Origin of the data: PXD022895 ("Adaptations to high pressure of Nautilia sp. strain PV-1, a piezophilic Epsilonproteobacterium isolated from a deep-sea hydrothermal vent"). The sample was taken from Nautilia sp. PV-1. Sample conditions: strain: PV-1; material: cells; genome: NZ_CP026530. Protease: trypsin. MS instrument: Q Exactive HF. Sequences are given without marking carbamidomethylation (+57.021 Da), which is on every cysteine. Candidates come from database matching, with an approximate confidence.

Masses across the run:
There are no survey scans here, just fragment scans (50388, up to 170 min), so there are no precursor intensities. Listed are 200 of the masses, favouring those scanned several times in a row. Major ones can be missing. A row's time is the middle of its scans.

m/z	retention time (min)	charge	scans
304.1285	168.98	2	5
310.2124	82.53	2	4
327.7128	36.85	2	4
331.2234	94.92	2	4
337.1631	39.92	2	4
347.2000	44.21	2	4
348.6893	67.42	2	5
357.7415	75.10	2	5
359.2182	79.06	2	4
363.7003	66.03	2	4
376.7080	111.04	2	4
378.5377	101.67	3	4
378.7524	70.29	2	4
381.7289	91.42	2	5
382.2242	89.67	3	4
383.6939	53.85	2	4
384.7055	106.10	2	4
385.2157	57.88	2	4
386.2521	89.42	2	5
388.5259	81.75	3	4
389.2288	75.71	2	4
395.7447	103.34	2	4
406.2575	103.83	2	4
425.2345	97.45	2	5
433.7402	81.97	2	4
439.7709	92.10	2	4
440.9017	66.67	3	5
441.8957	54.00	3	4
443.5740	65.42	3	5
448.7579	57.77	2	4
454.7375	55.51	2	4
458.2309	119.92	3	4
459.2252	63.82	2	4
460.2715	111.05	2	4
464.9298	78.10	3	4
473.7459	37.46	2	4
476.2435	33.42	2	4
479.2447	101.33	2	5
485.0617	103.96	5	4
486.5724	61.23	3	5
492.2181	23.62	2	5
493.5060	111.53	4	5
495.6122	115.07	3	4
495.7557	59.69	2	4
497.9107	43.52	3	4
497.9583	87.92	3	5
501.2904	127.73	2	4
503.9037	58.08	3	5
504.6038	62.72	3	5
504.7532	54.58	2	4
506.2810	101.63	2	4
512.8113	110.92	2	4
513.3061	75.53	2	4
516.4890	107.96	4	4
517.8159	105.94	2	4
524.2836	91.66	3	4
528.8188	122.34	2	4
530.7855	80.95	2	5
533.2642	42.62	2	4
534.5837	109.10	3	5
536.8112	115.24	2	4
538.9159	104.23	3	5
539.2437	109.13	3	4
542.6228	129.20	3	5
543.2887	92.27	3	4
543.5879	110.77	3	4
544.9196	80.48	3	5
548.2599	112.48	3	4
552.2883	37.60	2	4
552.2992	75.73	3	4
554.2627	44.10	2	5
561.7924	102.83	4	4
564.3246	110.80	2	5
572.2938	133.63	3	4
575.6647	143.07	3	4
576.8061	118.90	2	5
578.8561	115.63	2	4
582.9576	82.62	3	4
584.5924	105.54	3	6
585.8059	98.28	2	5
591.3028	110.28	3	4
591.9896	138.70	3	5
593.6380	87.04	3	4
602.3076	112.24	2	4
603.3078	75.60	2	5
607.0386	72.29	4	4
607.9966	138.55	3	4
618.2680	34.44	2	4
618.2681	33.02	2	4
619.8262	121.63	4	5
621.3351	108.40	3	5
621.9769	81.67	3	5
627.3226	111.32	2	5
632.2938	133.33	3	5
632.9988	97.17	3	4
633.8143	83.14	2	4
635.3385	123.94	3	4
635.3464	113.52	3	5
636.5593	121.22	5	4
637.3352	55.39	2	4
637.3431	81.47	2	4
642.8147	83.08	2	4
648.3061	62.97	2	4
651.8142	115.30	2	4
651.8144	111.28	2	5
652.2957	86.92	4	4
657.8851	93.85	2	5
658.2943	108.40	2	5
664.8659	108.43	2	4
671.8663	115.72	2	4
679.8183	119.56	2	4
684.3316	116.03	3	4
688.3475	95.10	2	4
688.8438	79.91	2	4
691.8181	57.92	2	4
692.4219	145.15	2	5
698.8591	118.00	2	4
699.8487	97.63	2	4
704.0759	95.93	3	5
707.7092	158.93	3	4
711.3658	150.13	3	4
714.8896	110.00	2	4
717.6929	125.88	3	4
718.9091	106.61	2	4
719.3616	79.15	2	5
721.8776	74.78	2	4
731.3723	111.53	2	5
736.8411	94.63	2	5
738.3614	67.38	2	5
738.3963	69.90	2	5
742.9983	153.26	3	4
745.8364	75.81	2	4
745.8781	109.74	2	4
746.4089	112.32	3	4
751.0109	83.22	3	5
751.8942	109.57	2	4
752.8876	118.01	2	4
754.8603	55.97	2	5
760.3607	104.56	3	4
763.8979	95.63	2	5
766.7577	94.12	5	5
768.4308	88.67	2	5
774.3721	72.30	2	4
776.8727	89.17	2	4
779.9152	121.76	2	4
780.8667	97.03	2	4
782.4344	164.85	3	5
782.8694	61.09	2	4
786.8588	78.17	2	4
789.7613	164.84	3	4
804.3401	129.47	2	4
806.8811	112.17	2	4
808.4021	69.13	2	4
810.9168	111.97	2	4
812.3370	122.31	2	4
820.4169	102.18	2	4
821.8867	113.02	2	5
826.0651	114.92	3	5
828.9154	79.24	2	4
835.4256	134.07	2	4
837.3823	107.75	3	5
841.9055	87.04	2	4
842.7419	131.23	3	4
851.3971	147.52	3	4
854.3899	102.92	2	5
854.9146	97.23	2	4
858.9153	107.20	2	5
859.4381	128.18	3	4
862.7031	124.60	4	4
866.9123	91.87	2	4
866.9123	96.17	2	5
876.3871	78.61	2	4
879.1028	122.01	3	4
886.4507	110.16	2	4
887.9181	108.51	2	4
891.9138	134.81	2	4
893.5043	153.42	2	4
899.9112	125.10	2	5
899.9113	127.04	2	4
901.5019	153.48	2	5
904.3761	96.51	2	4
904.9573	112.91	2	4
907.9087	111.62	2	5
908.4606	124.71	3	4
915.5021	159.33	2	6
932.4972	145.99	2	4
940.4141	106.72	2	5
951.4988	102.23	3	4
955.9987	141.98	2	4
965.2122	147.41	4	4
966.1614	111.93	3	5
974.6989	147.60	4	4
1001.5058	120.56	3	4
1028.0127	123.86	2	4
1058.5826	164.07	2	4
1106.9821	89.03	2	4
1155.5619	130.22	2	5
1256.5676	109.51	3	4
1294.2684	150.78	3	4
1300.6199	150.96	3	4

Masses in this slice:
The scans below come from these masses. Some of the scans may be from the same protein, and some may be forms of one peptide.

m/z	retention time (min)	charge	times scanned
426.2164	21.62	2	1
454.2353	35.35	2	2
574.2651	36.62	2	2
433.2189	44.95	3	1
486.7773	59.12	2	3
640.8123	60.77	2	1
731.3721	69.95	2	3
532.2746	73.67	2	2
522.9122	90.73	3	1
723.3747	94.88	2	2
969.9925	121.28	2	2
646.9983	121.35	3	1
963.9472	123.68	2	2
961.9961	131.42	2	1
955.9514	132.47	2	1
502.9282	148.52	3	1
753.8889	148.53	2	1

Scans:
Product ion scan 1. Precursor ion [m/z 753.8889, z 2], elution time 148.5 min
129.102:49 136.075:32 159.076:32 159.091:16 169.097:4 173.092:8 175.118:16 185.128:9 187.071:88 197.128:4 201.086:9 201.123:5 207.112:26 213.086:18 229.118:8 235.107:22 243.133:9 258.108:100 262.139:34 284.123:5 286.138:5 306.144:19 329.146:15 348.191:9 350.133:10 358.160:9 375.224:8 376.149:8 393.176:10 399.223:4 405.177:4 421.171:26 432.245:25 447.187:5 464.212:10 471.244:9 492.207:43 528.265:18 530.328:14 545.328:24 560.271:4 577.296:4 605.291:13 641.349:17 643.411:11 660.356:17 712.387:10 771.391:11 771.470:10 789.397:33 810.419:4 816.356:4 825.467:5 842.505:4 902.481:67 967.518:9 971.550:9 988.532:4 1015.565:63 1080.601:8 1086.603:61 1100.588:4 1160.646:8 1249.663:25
Hits:
#1 DAAYAILEDLGLKD, probability 99%
Source protein: Glutamate synthase [NADPH] small chain (NAMH_1054, B9L9Z5, Nautilia profundicola)
Peak identities:
129.102 49 none
136.075 32 imm(Y)
159.076 32 a2
159.091 16 none
169.097 4 none
173.092 8 none
175.118 16 none
185.128 9 int AI
187.071 88 b2
197.128 4 none
201.086 9 none
201.123 5 int DL-CO
207.112 26 int AY-CO
213.086 18 none
229.118 8 int DL
235.107 22 int AY
243.133 9 int LE
258.108 100 b3
262.139 34 y2
284.123 5 none
286.138 5 int DLG
306.144 19 int AAY
329.146 15 none
348.191 9 int YAI
350.133 10 none
358.160 9 int LED
375.224 8 y3
376.149 8 none
393.176 10 a4
399.223 4 int DLGL
405.177 4 none
421.171 26 b4
432.245 25 y4
447.187 5 none
464.212 10 a5
471.244 9 int ILED
492.207 43 b5
528.265 18 none
530.328 14 none
545.328 24 y5
560.271 4 none
577.296 4 a6
605.291 13 b6
641.349 17 none
643.411 11 none
660.356 17 y6
712.387 10 none
771.391 11 y7-H2O
771.470 10 none
789.397 33 y7
810.419 4 none
816.356 4 none
825.467 5 none
842.505 4 none
902.481 67 y8
967.518 9 none
971.550 9 none
988.532 4 none
1015.565 63 y9
1080.601 8 none
1086.603 61 y10
1100.588 4 none
1160.646 8 none
1249.663 25 y11

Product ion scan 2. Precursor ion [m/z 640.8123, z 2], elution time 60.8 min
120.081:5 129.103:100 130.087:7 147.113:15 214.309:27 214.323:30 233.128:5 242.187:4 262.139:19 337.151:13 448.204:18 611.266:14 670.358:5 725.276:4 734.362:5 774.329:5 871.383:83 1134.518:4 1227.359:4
Hits:
#1 (-17.03)-QGLKPYYGEDK, probability 99%
Source protein: Glutamate synthase [NADPH] small chain (NAMH_1054, B9L9Z5, Nautilia profundicola)
Peak identities:
120.081 5 none
129.103 100 y1-H2O
130.087 7 y1-NH3
147.113 15 y1
214.309 27 none
214.323 30 none
233.128 5 none
242.187 4 int LK
262.139 19 y2
337.151 13 none
448.204 18 y4
611.266 14 y5
670.358 5 b6
725.276 4 int PYYGED
734.362 5 none
774.329 5 y6
871.383 83 y7
1134.518 4 b10
1227.359 4 none

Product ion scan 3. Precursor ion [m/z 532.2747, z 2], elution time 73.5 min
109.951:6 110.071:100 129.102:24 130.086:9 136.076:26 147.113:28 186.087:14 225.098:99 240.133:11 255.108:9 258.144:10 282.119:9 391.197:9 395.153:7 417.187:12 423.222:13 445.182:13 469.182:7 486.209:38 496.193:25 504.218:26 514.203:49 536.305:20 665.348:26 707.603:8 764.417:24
Hits:
#1 GGANVEIFEK, probability 99%
Source protein: Glutamate synthase [NADPH] small chain (NAMH_1054, B9L9Z5, Nautilia profundicola)
Peak identities:
109.951 6 none
110.071 100 none
129.102 24 y1-H2O
130.086 9 y1-NH3
136.076 26 none
147.113 28 y1
186.087 14 b3
225.098 99 none
240.133 11 none
255.108 9 none
258.144 10 y2-H2O
282.119 9 b4-H2O
391.197 9 none
395.153 7 none
417.187 12 none
423.222 13 y3
445.182 13 none
469.182 7 none
486.209 38 none
496.193 25 none
504.218 26 none
514.203 49 none
536.305 20 y4
665.348 26 y5
707.603 8 none
764.417 24 y6

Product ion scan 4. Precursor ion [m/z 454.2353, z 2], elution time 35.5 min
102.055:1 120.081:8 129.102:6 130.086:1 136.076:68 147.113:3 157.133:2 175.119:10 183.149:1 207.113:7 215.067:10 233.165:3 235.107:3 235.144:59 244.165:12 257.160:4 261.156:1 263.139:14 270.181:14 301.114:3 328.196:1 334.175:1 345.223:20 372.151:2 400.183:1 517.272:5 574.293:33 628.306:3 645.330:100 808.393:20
Hits:
#1 VYAGGDAVR, probability 99%
Source protein: Glutamate synthase [NADPH] small chain (NAMH_1054, B9L9Z5, Nautilia profundicola)
Peak identities:
102.055 1 none
120.081 8 none
129.102 6 none
130.086 1 none
136.076 68 imm(Y)
147.113 3 none
157.133 2 none
175.119 10 y1
183.149 1 none
207.113 7 int YA-CO
215.067 10 none
233.165 3 none
235.107 3 int YA
235.144 59 a2
244.165 12 none
257.160 4 y2-NH3
261.156 1 none
263.139 14 b2
270.181 14 none
301.114 3 int AGGD
328.196 1 y3-NH3
334.175 1 b3
345.223 20 y3
372.151 2 none
400.183 1 none
517.272 5 y5
574.293 33 y6
628.306 3 y7-NH3
645.330 100 y7
808.393 20 y8

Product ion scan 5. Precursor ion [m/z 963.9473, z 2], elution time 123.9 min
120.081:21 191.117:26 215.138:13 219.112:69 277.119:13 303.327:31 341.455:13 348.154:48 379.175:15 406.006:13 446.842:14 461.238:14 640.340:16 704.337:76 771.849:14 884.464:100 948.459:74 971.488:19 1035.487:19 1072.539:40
Hits:
#1 AFELSNETSPFPEVM(+15.99)GR, probability 90%
Source protein: Glutamate synthase [NADPH] small chain (NAMH_1054, B9L9Z5, Nautilia profundicola)
Peak identities:
120.081 21 imm(F)
191.117 26 a2
215.138 13 none
219.112 69 b2
277.119 13 int FE
303.327 31 none
341.455 13 none
348.154 48 b3
379.175 15 y3
406.006 13 none
446.842 14 none
461.238 14 b4
640.340 16 y6-CH4SO
704.337 76 y6
771.849 14 none
884.464 100 y8-CH4SO
948.459 74 y8
971.488 19 y9-CH4SO
1035.487 19 y9
1072.539 40 y10-CH4SO

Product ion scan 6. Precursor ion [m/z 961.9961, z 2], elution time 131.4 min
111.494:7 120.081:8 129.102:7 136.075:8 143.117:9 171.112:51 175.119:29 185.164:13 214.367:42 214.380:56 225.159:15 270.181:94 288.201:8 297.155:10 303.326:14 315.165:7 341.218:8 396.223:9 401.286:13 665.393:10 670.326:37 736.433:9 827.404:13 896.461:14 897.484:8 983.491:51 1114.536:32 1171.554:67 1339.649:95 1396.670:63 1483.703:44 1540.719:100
Hits:
#1 VAVIGSGPAGMSCATYLLR, probability 99%
Source protein: Glutamate synthase [NADPH] small chain (NAMH_1054, B9L9Z5, Nautilia profundicola)
Peak identities:
111.494 7 none
120.081 8 none
129.102 7 none
136.075 8 imm(Y)
143.117 9 a2
171.112 51 b2
175.119 29 y1
185.164 13 none
214.367 42 none
214.380 56 none
225.159 15 none
270.181 94 b3
288.201 8 y2
297.155 10 none
303.326 14 none
315.165 7 int IGSG
341.218 8 int AVIG
396.223 9 none
401.286 13 y3
665.393 10 y5
670.326 37 y12++
736.433 9 y6
827.404 13 y16++
896.461 14 y7
897.484 8 none
983.491 51 y8
1114.536 32 y9
1171.554 67 y10
1339.649 95 y12
1396.670 63 y13
1483.703 44 y14
1540.719 100 y15

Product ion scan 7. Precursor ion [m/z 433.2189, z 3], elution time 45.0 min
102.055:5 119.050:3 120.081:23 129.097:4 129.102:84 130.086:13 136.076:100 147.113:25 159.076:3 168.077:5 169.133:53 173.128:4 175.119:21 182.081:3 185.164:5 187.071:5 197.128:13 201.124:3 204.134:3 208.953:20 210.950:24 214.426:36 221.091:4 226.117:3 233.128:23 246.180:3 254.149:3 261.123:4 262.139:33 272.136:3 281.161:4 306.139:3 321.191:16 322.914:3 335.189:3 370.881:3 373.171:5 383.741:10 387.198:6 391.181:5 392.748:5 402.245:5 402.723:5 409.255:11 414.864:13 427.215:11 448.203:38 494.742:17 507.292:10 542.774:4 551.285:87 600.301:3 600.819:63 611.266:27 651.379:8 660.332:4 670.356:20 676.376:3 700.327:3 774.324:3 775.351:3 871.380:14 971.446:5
Compared with scan 2, the neutral mass is about 17.02 Da heavier. The peaks in common include scan 2's y1, y2, y4, y5, y6 and y7.
Hits:
#1 QGLKPYYGEDK, probability 99%
Source protein: Glutamate synthase [NADPH] small chain (NAMH_1054, B9L9Z5, Nautilia profundicola)
Peak identities:
102.055 5 imm(E)
119.050 3 none
120.081 23 none
129.097 4 none
129.102 84 y1-H2O
130.086 13 y1-NH3
136.076 100 imm(Y)
147.113 25 y1
159.076 3 none
168.077 5 b2-H2O
169.133 53 none
173.128 4 none
175.119 21 none
182.081 3 none
185.164 5 none
187.071 5 none
197.128 13 none
201.124 3 none
204.134 3 none
208.953 20 none
210.950 24 none
214.426 36 none
221.091 4 none
226.117 3 none
233.128 23 none
246.180 3 none
254.149 3 b5-NH3++
261.123 4 none
262.139 33 y2
272.136 3 none
281.161 4 b3-H2O
306.139 3 y5++
321.191 16 none
322.914 3 none
335.189 3 b6-H2O++
370.881 3 none
373.171 5 y3-H2O
383.741 10 none
387.198 6 none
391.181 5 y3
392.748 5 none
402.245 5 none
402.723 5 none
409.255 11 b4-H2O
414.864 13 none
427.215 11 p-H2O+++
448.203 38 y4
494.742 17 none
507.292 10 b5-NH3
542.774 4 none
551.285 87 none
600.301 3 none
600.819 63 none
611.266 27 y5
651.379 8 none
660.332 4 none
670.356 20 b6-NH3
676.376 3 none
700.327 3 none
774.324 3 y6
775.351 3 none
871.380 14 y7
971.446 5 none

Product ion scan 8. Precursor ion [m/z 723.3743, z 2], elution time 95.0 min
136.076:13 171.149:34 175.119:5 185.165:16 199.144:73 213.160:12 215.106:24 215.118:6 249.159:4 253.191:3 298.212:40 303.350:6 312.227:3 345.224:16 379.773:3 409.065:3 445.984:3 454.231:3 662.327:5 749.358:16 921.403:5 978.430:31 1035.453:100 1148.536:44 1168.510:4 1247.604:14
Hits:
#1 VVVLGGGDSAMDAVR, probability 99%
Source protein: Glutamate synthase [NADPH] small chain (NAMH_1054, B9L9Z5, Nautilia profundicola)
Peak identities:
136.076 13 none
171.149 34 a2
175.119 5 y1
185.165 16 int VL-CO
199.144 73 b2
213.160 12 int VL
215.106 24 none
215.118 6 none
249.159 4 none
253.191 3 none
298.212 40 b3
303.350 6 none
312.227 3 int VVL
345.224 16 y3
379.773 3 none
409.065 3 none
445.984 3 none
454.231 3 none
662.327 5 y6
749.358 16 y7
921.403 5 y9
978.430 31 y10
1035.453 100 y11
1148.536 44 y12
1168.510 4 none
1247.604 14 y13

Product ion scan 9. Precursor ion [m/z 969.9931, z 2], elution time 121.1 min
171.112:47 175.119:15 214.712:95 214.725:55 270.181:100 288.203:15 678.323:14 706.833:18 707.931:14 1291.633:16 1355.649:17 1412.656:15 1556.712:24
Compared with scan 6, this peptide measures about 15.99 Da heavier. Recurring here: scan 6's b2, b3, y1 and y2. Shifted by that mass, divided by the ion's charge: that scan's y12 to 1355.649, y12++ to 678.323, y13 to 1412.656, y15 to 1556.712.
Hits:
#1 VAVIGSGPAGM(+15.99)SCATYLLR, probability 90%
Source protein: Glutamate synthase [NADPH] small chain (NAMH_1054, B9L9Z5, Nautilia profundicola)
Peak identities:
171.112 47 b2
175.119 15 y1
214.712 95 none
214.725 55 none
270.181 100 b3
288.203 15 y2
678.323 14 y12++
706.833 18 y13++
707.931 14 none
1291.633 16 none
1355.649 17 y12
1412.656 15 y13
1556.712 24 y15

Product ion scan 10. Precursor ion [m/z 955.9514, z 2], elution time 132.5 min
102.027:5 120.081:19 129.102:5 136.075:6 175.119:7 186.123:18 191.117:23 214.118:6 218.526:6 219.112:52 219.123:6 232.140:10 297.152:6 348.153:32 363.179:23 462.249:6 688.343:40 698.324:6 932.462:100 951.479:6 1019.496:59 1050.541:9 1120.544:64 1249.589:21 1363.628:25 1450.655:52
Relative to scan 5, the neutral mass is about 15.99 Da lighter. Recurring here: scan 5's b2 and b3. Moved by the same mass: scan 5's y3 to 363.179, y6 to 688.343, y8 to 932.462, y9 to 1019.496.
Hits:
#1 AFELSNETSPFPEVMGR, probability 99%
Source protein: Glutamate synthase [NADPH] small chain (NAMH_1054, B9L9Z5, Nautilia profundicola)
Peak identities:
102.027 5 none
120.081 19 imm(F)
129.102 5 none
136.075 6 none
175.119 7 y1
186.123 18 none
191.117 23 a2
214.118 6 none
218.526 6 none
219.112 52 b2
219.123 6 none
232.140 10 y2
297.152 6 none
348.153 32 b3
363.179 23 y3
462.249 6 y4
688.343 40 y6
698.324 6 none
932.462 100 y8
951.479 6 none
1019.496 59 y9
1050.541 9 none
1120.544 64 y10
1249.589 21 y11
1363.628 25 y12
1450.655 52 y13

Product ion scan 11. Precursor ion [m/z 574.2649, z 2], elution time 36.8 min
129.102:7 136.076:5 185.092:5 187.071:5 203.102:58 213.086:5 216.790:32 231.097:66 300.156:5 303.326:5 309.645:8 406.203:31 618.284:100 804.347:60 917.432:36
Hits:
#1 TELGEPDSSGR, probability 90%
Source protein: Glutamate synthase [NADPH] small chain (NAMH_1054, B9L9Z5, Nautilia profundicola)
Peak identities:
129.102 7 none
136.076 5 none
185.092 5 none
187.071 5 int GE
203.102 58 a2
213.086 5 b2-H2O
216.790 32 none
231.097 66 b2
300.156 5 int ELG
303.326 5 none
309.645 8 y6++
406.203 31 y4
618.284 100 y6
804.347 60 y8
917.432 36 y9

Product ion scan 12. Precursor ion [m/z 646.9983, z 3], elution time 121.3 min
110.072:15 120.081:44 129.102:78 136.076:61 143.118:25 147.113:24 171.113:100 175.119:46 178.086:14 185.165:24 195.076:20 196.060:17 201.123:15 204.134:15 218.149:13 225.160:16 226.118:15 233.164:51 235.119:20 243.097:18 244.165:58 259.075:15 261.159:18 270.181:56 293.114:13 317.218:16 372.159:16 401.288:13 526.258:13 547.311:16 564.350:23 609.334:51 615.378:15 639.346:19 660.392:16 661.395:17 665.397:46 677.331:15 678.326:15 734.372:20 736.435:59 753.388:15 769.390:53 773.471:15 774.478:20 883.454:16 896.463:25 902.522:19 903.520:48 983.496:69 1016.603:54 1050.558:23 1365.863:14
Same neutral mass as scan 9, in a different charge state and at about the same time. Recurring here: scan 9's b2, b3, y1 and y12++.
Hits:
#1 VAVIGSGPAGM(+15.99)SCATYLLR, probability 99%
Source protein: Glutamate synthase [NADPH] small chain (NAMH_1054, B9L9Z5, Nautilia profundicola)
Peak identities:
110.072 15 none
120.081 44 none
129.102 78 none
136.076 61 imm(Y)
143.118 25 a2
147.113 24 none
171.113 100 b2
175.119 46 y1
178.086 14 none
185.165 24 none
195.076 20 none
196.060 17 none
201.123 15 none
204.134 15 none
218.149 13 none
225.160 16 none
226.118 15 int GPA
233.164 51 none
235.119 20 none
243.097 18 none
244.165 58 none
259.075 15 none
261.159 18 none
270.181 56 b3
293.114 13 none
317.218 16 none
372.159 16 none
401.288 13 y3
526.258 13 none
547.311 16 none
564.350 23 y4
609.334 51 none
615.378 15 none
639.346 19 none
660.392 16 none
661.395 17 none
665.397 46 y5
677.331 15 none
678.326 15 y12++
734.372 20 none
736.435 59 y6
753.388 15 none
769.390 53 none
773.471 15 none
774.478 20 none
883.454 16 none
896.463 25 y7
902.522 19 none
903.520 48 none
983.496 69 y8
1016.603 54 none
1050.558 23 none
1365.863 14 none

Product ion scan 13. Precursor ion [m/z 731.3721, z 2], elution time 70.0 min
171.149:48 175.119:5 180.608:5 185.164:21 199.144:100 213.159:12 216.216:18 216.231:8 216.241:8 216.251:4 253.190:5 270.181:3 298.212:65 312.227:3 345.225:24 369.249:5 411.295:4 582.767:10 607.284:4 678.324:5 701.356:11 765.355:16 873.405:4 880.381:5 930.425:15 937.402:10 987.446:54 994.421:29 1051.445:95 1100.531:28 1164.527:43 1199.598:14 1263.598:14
Relative to scan 8, the neutral mass is about 16.00 Da heavier. The peaks in common include scan 8's b2, b3, y1 and y3. Moved by the same mass: scan 8's y6 to 678.324, y7 to 765.355, y9 to 937.402, y10 to 994.421, y11 to 1051.445.
Hits:
#1 VVVLGGGDSAM(+15.99)DAVR, probability 99%
Source protein: Glutamate synthase [NADPH] small chain (NAMH_1054, B9L9Z5, Nautilia profundicola)
Peak identities:
171.149 48 a2
175.119 5 y1
180.608 5 none
185.164 21 int VL-CO
199.144 100 b2
213.159 12 int VL
216.216 18 none
216.231 8 none
216.241 8 none
216.251 4 none
253.190 5 none
270.181 3 int VLG
298.212 65 b3
312.227 3 int VVL
345.225 24 y3
369.249 5 int VVLG
411.295 4 b4
582.767 10 y12++
607.284 4 y5
678.324 5 y6
701.356 11 y7-CH4SO
765.355 16 y7
873.405 4 y9-CH4SO
880.381 5 y8
930.425 15 y10-CH4SO
937.402 10 y9
987.446 54 y11-CH4SO
994.421 29 y10
1051.445 95 y11
1100.531 28 y12-CH4SO
1164.527 43 y12
1199.598 14 y13-CH4SO
1263.598 14 y13

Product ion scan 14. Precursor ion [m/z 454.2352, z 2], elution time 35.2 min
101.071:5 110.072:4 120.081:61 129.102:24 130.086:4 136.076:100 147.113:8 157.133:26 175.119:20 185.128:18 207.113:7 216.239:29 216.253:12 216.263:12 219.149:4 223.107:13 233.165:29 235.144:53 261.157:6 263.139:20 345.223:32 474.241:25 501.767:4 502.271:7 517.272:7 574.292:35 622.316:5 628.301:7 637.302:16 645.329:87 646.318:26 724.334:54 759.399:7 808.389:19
The same precursor as scan 4 and at about the same time. Recurring here: scan 4's b2, y1, y3, y5, y6, y7 and y8.
Hits:
#1 VYAGGDAVR, probability 99%
Source protein: Glutamate synthase [NADPH] small chain (NAMH_1054, B9L9Z5, Nautilia profundicola)
Peak identities:
101.071 5 none
110.072 4 none
120.081 61 none
129.102 24 none
130.086 4 none
136.076 100 imm(Y)
147.113 8 none
157.133 26 none
175.119 20 y1
185.128 18 none
207.113 7 none
216.239 29 none
216.253 12 none
216.263 12 none
219.149 4 none
223.107 13 none
233.165 29 none
235.144 53 a2
261.157 6 none
263.139 20 b2
345.223 32 y3
474.241 25 none
501.767 4 none
502.271 7 none
517.272 7 y5
574.292 35 y6
622.316 5 none
628.301 7 y7-NH3
637.302 16 none
645.329 87 y7
646.318 26 none
724.334 54 none
759.399 7 none
808.389 19 y8

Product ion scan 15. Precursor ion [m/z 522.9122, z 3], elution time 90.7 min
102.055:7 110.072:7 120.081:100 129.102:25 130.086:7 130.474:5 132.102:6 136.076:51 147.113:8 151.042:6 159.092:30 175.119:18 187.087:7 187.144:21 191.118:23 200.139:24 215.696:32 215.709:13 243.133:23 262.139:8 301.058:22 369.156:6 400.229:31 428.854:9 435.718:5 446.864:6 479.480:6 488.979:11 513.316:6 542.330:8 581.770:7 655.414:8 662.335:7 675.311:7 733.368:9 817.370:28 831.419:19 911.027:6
Hits:
#1 FAWYEHAGIETDK, probability 95%
Source protein: Glutamate synthase [NADPH] small chain (NAMH_1054, B9L9Z5, Nautilia profundicola)
Peak identities:
102.055 7 imm(E)
110.072 7 imm(H)
120.081 100 imm(F)
129.102 25 y1-H2O
130.086 7 y1-NH3
130.474 5 none
132.102 6 none
136.076 51 imm(Y)
147.113 8 y1
151.042 6 none
159.092 30 imm(W)
175.119 18 none
187.087 7 none
187.144 21 none
191.118 23 a2
200.139 24 none
215.696 32 none
215.709 13 none
243.133 23 int IE
262.139 8 y2
301.058 22 none
369.156 6 none
400.229 31 none
428.854 9 none
435.718 5 y8++
446.864 6 none
479.480 6 none
488.979 11 none
513.316 6 none
542.330 8 none
581.770 7 y10++
655.414 8 none
662.335 7 y6
675.311 7 none
733.368 9 y7
817.370 28 none
831.419 19 none
911.027 6 none

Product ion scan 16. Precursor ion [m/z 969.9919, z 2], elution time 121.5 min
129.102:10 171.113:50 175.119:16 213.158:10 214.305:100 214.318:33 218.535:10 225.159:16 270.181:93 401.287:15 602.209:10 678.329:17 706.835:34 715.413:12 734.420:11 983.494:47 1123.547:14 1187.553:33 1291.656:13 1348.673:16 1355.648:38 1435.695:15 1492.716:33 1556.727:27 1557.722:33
Same precursor as scan 9 and at about the same time. Shared peaks include scan 9's b2, b3, y1, y12, y12++, y13++ and y15.
Hits:
#1 VAVIGSGPAGM(+15.99)SCATYLLR, probability 99%
Source protein: Glutamate synthase [NADPH] small chain (NAMH_1054, B9L9Z5, Nautilia profundicola)
Peak identities:
129.102 10 none
171.113 50 b2
175.119 16 y1
213.158 10 int VI
214.305 100 none
214.318 33 none
218.535 10 none
225.159 16 none
270.181 93 b3
401.287 15 y3
602.209 10 none
678.329 17 y12++
706.835 34 y13++
715.413 12 none
734.420 11 b9-H2O
983.494 47 y8
1123.547 14 none
1187.553 33 y10
1291.656 13 none
1348.673 16 y13-CH4SO
1355.648 38 y12
1435.695 15 y14-CH4SO
1492.716 33 y15-CH4SO
1556.727 27 y15
1557.722 33 y15 isotope

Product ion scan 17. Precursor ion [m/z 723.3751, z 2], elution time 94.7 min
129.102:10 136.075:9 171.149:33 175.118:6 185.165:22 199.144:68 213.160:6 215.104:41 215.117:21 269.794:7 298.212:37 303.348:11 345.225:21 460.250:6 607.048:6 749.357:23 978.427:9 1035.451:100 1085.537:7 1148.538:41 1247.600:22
The same precursor as scan 8 and at about the same time. The peaks in common include scan 8's b3, y1, y3, y7, y10, y11, y12 and y13.
Hits:
#1 VVVLGGGDSAMDAVR, probability 99%
Source protein: Glutamate synthase [NADPH] small chain (NAMH_1054, B9L9Z5, Nautilia profundicola)
Peak identities:
129.102 10 none
136.075 9 none
171.149 33 a2
175.118 6 y1
185.165 22 int VL-CO
199.144 68 b2
213.160 6 int VL
215.104 41 none
215.117 21 none
269.794 7 none
298.212 37 b3
303.348 11 none
345.225 21 y3
460.250 6 y4
607.048 6 none
749.357 23 y7
978.427 9 y10
1035.451 100 y11
1085.537 7 none
1148.538 41 y12
1247.600 22 y13

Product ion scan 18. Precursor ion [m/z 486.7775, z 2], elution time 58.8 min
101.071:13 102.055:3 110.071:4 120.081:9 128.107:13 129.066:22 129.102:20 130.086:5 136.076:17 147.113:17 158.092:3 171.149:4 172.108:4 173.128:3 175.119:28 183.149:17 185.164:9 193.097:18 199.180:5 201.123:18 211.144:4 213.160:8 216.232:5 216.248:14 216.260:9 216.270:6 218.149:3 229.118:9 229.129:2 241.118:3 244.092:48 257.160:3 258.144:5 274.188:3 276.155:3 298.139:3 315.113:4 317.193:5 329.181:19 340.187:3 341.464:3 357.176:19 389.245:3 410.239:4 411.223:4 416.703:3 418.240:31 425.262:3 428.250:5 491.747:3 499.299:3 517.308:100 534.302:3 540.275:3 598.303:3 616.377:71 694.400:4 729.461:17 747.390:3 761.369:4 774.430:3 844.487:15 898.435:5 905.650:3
Hits:
#1 GADLVVTAAR, probability 99%
Source protein: Glutamate synthase [NADPH] small chain (NAMH_1054, B9L9Z5, Nautilia profundicola)
Peak identities:
101.071 13 a2
102.055 3 none
110.071 4 none
120.081 9 none
128.107 13 none
129.066 22 b2
129.102 20 none
130.086 5 none
136.076 17 none
147.113 17 none
158.092 3 y1-NH3
171.149 4 none
172.108 4 none
173.128 3 int VT-CO
175.119 28 y1
183.149 17 none
185.164 9 int LV-CO
193.097 18 none
199.180 5 none
201.123 18 int VT
211.144 4 none
213.160 8 int LV
216.232 5 none
216.248 14 none
216.260 9 none
216.270 6 none
218.149 3 none
229.118 9 int DL
229.129 2 y2-NH3
241.118 3 none
244.092 48 b3
257.160 3 none
258.144 5 none
274.188 3 none
276.155 3 none
298.139 3 none
315.113 4 none
317.193 5 y3
329.181 19 a4
340.187 3 none
341.464 3 none
357.176 19 b4
389.245 3 none
410.239 4 none
411.223 4 none
416.703 3 none
418.240 31 y4
425.262 3 none
428.250 5 none
491.747 3 none
499.299 3 y5-H2O
517.308 100 y5
534.302 3 none
540.275 3 none
598.303 3 none
616.377 71 y6
694.400 4 none
729.461 17 y7
747.390 3 none
761.369 4 none
774.430 3 none
844.487 15 y8
898.435 5 none
905.650 3 none

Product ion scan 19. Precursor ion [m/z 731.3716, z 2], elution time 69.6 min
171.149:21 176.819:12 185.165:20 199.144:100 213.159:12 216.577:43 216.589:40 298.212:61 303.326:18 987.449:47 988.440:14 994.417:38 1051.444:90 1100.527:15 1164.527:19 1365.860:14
Same precursor as scan 13 and at about the same time. Recurring here: scan 13's b2, b3, y10, y11 and y12.
Hits:
#1 VVVLGGGDSAM(+15.99)DAVR, probability 90%
Source protein: Glutamate synthase [NADPH] small chain (NAMH_1054, B9L9Z5, Nautilia profundicola)
Peak identities:
171.149 21 a2
176.819 12 none
185.165 20 int VL-CO
199.144 100 b2
213.159 12 int VL
216.577 43 none
216.589 40 none
298.212 61 b3
303.326 18 none
987.449 47 y11-CH4SO
988.440 14 none
994.417 38 y10
1051.444 90 y11
1100.527 15 y12-CH4SO
1164.527 19 y12
1365.860 14 none

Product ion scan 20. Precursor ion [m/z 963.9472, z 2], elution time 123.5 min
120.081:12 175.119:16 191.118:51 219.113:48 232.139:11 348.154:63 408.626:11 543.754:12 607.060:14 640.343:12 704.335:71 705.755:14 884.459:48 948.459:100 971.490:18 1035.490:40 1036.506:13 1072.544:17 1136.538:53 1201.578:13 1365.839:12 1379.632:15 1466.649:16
The same precursor as scan 5 and at about the same time. The peaks in common include that scan's b2, b3, y6, y8 and y9.
Hits:
#1 AFELSNETSPFPEVM(+15.99)GR, probability 99%
Source protein: Glutamate synthase [NADPH] small chain (NAMH_1054, B9L9Z5, Nautilia profundicola)
Peak identities:
120.081 12 imm(F)
175.119 16 y1
191.118 51 a2
219.113 48 b2
232.139 11 y2
348.154 63 b3
408.626 11 none
543.754 12 none
607.060 14 none
640.343 12 y6-CH4SO
704.335 71 y6
705.755 14 none
884.459 48 y8-CH4SO
948.459 100 y8
971.490 18 y9-CH4SO
1035.490 40 y9
1036.506 13 none
1072.544 17 y10-CH4SO
1136.538 53 y10
1201.578 13 y11-CH4SO
1365.839 12 none
1379.632 15 y12
1466.649 16 y13

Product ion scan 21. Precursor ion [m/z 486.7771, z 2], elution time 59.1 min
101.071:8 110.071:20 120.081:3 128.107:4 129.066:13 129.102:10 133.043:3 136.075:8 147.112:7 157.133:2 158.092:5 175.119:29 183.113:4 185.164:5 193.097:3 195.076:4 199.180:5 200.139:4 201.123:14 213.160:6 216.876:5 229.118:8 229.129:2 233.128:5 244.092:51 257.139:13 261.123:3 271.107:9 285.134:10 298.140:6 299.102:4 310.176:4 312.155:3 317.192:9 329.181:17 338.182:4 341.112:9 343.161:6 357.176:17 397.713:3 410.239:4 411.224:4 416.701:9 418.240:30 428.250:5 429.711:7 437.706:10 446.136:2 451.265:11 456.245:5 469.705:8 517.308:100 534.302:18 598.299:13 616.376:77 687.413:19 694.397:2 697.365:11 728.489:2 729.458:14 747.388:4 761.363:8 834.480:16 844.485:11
The same precursor as scan 18 and at about the same time. Recurring here: that scan's b4, y1, y3, y4, y5, y6, y7 and y8.
Hits:
#1 GADLVVTAAR, probability 99%
Source protein: Glutamate synthase [NADPH] small chain (NAMH_1054, B9L9Z5, Nautilia profundicola)
Peak identities:
101.071 8 a2
110.071 20 none
120.081 3 none
128.107 4 none
129.066 13 b2
129.102 10 none
133.043 3 none
136.075 8 none
147.112 7 none
157.133 2 none
158.092 5 y1-NH3
175.119 29 y1
183.113 4 int VT-H2O
185.164 5 int LV-CO
193.097 3 none
195.076 4 none
199.180 5 none
200.139 4 none
201.123 14 int VT
213.160 6 int LV
216.876 5 none
229.118 8 int DL
229.129 2 y2-NH3
233.128 5 none
244.092 51 b3
257.139 13 none
261.123 3 none
271.107 9 none
285.134 10 none
298.140 6 none
299.102 4 none
310.176 4 none
312.155 3 none
317.192 9 y3
329.181 17 a4
338.182 4 none
341.112 9 none
343.161 6 none
357.176 17 b4
397.713 3 none
410.239 4 none
411.224 4 none
416.701 9 none
418.240 30 y4
428.250 5 a5
429.711 7 none
437.706 10 none
446.136 2 none
451.265 11 none
456.245 5 b5
469.705 8 none
517.308 100 y5
534.302 18 none
598.299 13 none
616.376 77 y6
687.413 19 none
694.397 2 none
697.365 11 none
728.489 2 none
729.458 14 y7
747.388 4 none
761.363 8 none
834.480 16 none
844.485 11 y8

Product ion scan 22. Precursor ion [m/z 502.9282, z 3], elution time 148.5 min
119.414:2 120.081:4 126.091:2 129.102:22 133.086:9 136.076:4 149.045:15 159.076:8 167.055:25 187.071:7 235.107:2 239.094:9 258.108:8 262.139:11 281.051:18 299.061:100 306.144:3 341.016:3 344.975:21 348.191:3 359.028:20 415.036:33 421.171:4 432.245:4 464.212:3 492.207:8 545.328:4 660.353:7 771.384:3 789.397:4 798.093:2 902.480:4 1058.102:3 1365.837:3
Same neutral mass as scan 1, in a different charge state and at about the same time. Shared peaks include scan 1's b4, b5, y2, y4, y5, y6, y7 and y8.
Hits:
#1 DAAYAILEDLGLKD, probability 99%
Source protein: Glutamate synthase [NADPH] small chain (NAMH_1054, B9L9Z5, Nautilia profundicola)
Peak identities:
119.414 2 none
120.081 4 none
126.091 2 none
129.102 22 none
133.086 9 none
136.076 4 imm(Y)
149.045 15 none
159.076 8 a2
167.055 25 none
187.071 7 b2
235.107 2 none
239.094 9 none
258.108 8 b3
262.139 11 y2
281.051 18 none
299.061 100 none
306.144 3 int AAY
341.016 3 none
344.975 21 none
348.191 3 int YAI
359.028 20 none
415.036 33 none
421.171 4 b4
432.245 4 y4
464.212 3 a5
492.207 8 b5
545.328 4 y5
660.353 7 y6
771.384 3 y7-H2O
789.397 4 y7
798.093 2 none
902.480 4 y8
1058.102 3 none
1365.837 3 none

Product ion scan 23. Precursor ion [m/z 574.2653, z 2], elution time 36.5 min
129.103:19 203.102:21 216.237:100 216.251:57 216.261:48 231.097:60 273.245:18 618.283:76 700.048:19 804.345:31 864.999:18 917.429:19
The same precursor as scan 11 and at about the same time. Shared peaks include scan 11's b2, y6, y8 and y9.
Hits:
#1 TELGEPDSSGR, probability 90%
Source protein: Glutamate synthase [NADPH] small chain (NAMH_1054, B9L9Z5, Nautilia profundicola)
Peak identities:
129.103 19 none
203.102 21 a2
216.237 100 none
216.251 57 none
216.261 48 none
231.097 60 b2
273.245 18 none
618.283 76 y6
700.048 19 none
804.345 31 y8
864.999 18 none
917.429 19 y9

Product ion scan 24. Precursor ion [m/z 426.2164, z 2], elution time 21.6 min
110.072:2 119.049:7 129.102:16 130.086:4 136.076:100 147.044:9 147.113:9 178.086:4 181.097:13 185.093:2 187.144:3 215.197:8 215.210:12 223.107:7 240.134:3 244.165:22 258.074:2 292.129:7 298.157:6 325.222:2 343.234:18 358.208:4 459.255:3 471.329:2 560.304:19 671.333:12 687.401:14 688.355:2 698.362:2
Hits:
#1 YQTTNPK, probability 99%
Source protein: Glutamate synthase [NADPH] small chain (NAMH_1054, B9L9Z5, Nautilia profundicola)
Peak identities:
110.072 2 none
119.049 7 none
129.102 16 y1-H2O
130.086 4 y1-NH3
136.076 100 imm(Y)
147.044 9 none
147.113 9 y1
178.086 4 none
181.097 13 none
185.093 2 none
187.144 3 none
215.197 8 none
215.210 12 none
223.107 7 none
240.134 3 none
244.165 22 y2
258.074 2 none
292.129 7 b2
298.157 6 none
325.222 2 none
343.234 18 none
358.208 4 y3
459.255 3 y4
471.329 2 none
560.304 19 y5
671.333 12 y6-NH3
687.401 14 none
688.355 2 y6
698.362 2 none

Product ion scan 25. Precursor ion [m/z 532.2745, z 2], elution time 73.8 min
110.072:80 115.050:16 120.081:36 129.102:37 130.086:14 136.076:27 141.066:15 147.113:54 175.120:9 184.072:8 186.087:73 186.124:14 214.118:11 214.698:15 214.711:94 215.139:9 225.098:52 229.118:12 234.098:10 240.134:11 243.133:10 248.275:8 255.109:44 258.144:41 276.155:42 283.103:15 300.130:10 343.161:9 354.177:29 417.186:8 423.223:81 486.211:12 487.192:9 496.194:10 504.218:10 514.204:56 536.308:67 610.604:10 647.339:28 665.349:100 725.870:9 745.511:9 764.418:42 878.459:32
Same precursor as scan 3 and at about the same time. The peaks in common include scan 3's b3, y1, y3, y4, y5 and y6.
Hits:
#1 GGANVEIFEK, probability 99%
Source protein: Glutamate synthase [NADPH] small chain (NAMH_1054, B9L9Z5, Nautilia profundicola)
Peak identities:
110.072 80 none
115.050 16 b2
120.081 36 imm(F)
129.102 37 y1-H2O
130.086 14 y1-NH3
136.076 27 none
141.066 15 none
147.113 54 y1
175.120 9 none
184.072 8 none
186.087 73 b3
186.124 14 int NV-CO
214.118 11 int NV
214.698 15 none
214.711 94 none
215.139 9 int EI-CO
225.098 52 none
229.118 12 int VE
234.098 10 none
240.134 11 none
243.133 10 int EI
248.275 8 none
255.109 44 none
258.144 41 y2-H2O
276.155 42 y2
283.103 15 b4-NH3
300.130 10 b4
343.161 9 int NVE
354.177 29 none
417.186 8 none
423.223 81 y3
486.211 12 none
487.192 9 none
496.194 10 none
504.218 10 none
514.204 56 none
536.308 67 y4
610.604 10 none
647.339 28 y5-H2O
665.349 100 y5
725.870 9 none
745.511 9 none
764.418 42 y6
878.459 32 y7

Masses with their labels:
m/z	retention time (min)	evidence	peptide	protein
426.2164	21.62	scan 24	YQTTNPK	Glutamate synthase [NADPH] small chain (B9L9Z5)
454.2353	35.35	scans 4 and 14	VYAGGDAVR	Glutamate synthase [NADPH] small chain (B9L9Z5)
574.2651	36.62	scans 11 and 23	TELGEPDSSGR	Glutamate synthase [NADPH] small chain (B9L9Z5)
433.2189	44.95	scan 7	QGLKPYYGEDK	Glutamate synthase [NADPH] small chain (B9L9Z5)
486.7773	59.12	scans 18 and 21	GADLVVTAAR	Glutamate synthase [NADPH] small chain (B9L9Z5)
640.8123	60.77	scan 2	(-17.03)-QGLKPYYGEDK	Glutamate synthase [NADPH] small chain (B9L9Z5)
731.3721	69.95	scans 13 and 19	VVVLGGGDSAM(+15.99)DAVR	Glutamate synthase [NADPH] small chain (B9L9Z5)
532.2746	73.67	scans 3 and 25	GGANVEIFEK	Glutamate synthase [NADPH] small chain (B9L9Z5)
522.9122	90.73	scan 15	FAWYEHAGIETDK	Glutamate synthase [NADPH] small chain (B9L9Z5)
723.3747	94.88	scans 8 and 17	VVVLGGGDSAMDAVR	Glutamate synthase [NADPH] small chain (B9L9Z5)
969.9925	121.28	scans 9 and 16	VAVIGSGPAGM(+15.99)SCATYLLR	Glutamate synthase [NADPH] small chain (B9L9Z5)
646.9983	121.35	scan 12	VAVIGSGPAGM(+15.99)SCATYLLR	Glutamate synthase [NADPH] small chain (B9L9Z5)
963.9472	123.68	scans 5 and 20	AFELSNETSPFPEVM(+15.99)GR	Glutamate synthase [NADPH] small chain (B9L9Z5)
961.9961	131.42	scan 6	VAVIGSGPAGMSCATYLLR	Glutamate synthase [NADPH] small chain (B9L9Z5)
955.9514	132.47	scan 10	AFELSNETSPFPEVMGR	Glutamate synthase [NADPH] small chain (B9L9Z5)
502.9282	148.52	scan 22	DAAYAILEDLGLKD	Glutamate synthase [NADPH] small chain (B9L9Z5)
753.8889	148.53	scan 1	DAAYAILEDLGLKD	Glutamate synthase [NADPH] small chain (B9L9Z5)

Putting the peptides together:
- Scans 1, 2, 3, 4, 5, 6, 7, 8, 9, 10, 11, 12, 13, 14, 15, 16, 17, 18, 19, 20, 21, 22, 23, 24 and 25: 11 peptides of Glutamate synthase [NADPH] small chain (NAMH_1054, B9L9Z5, Nautilia profundicola). These scans cover residues 87-103, 141-151, 157-185, 293-307, 370-380, 409-421, 431-456 and 460-473 of its 473 residues.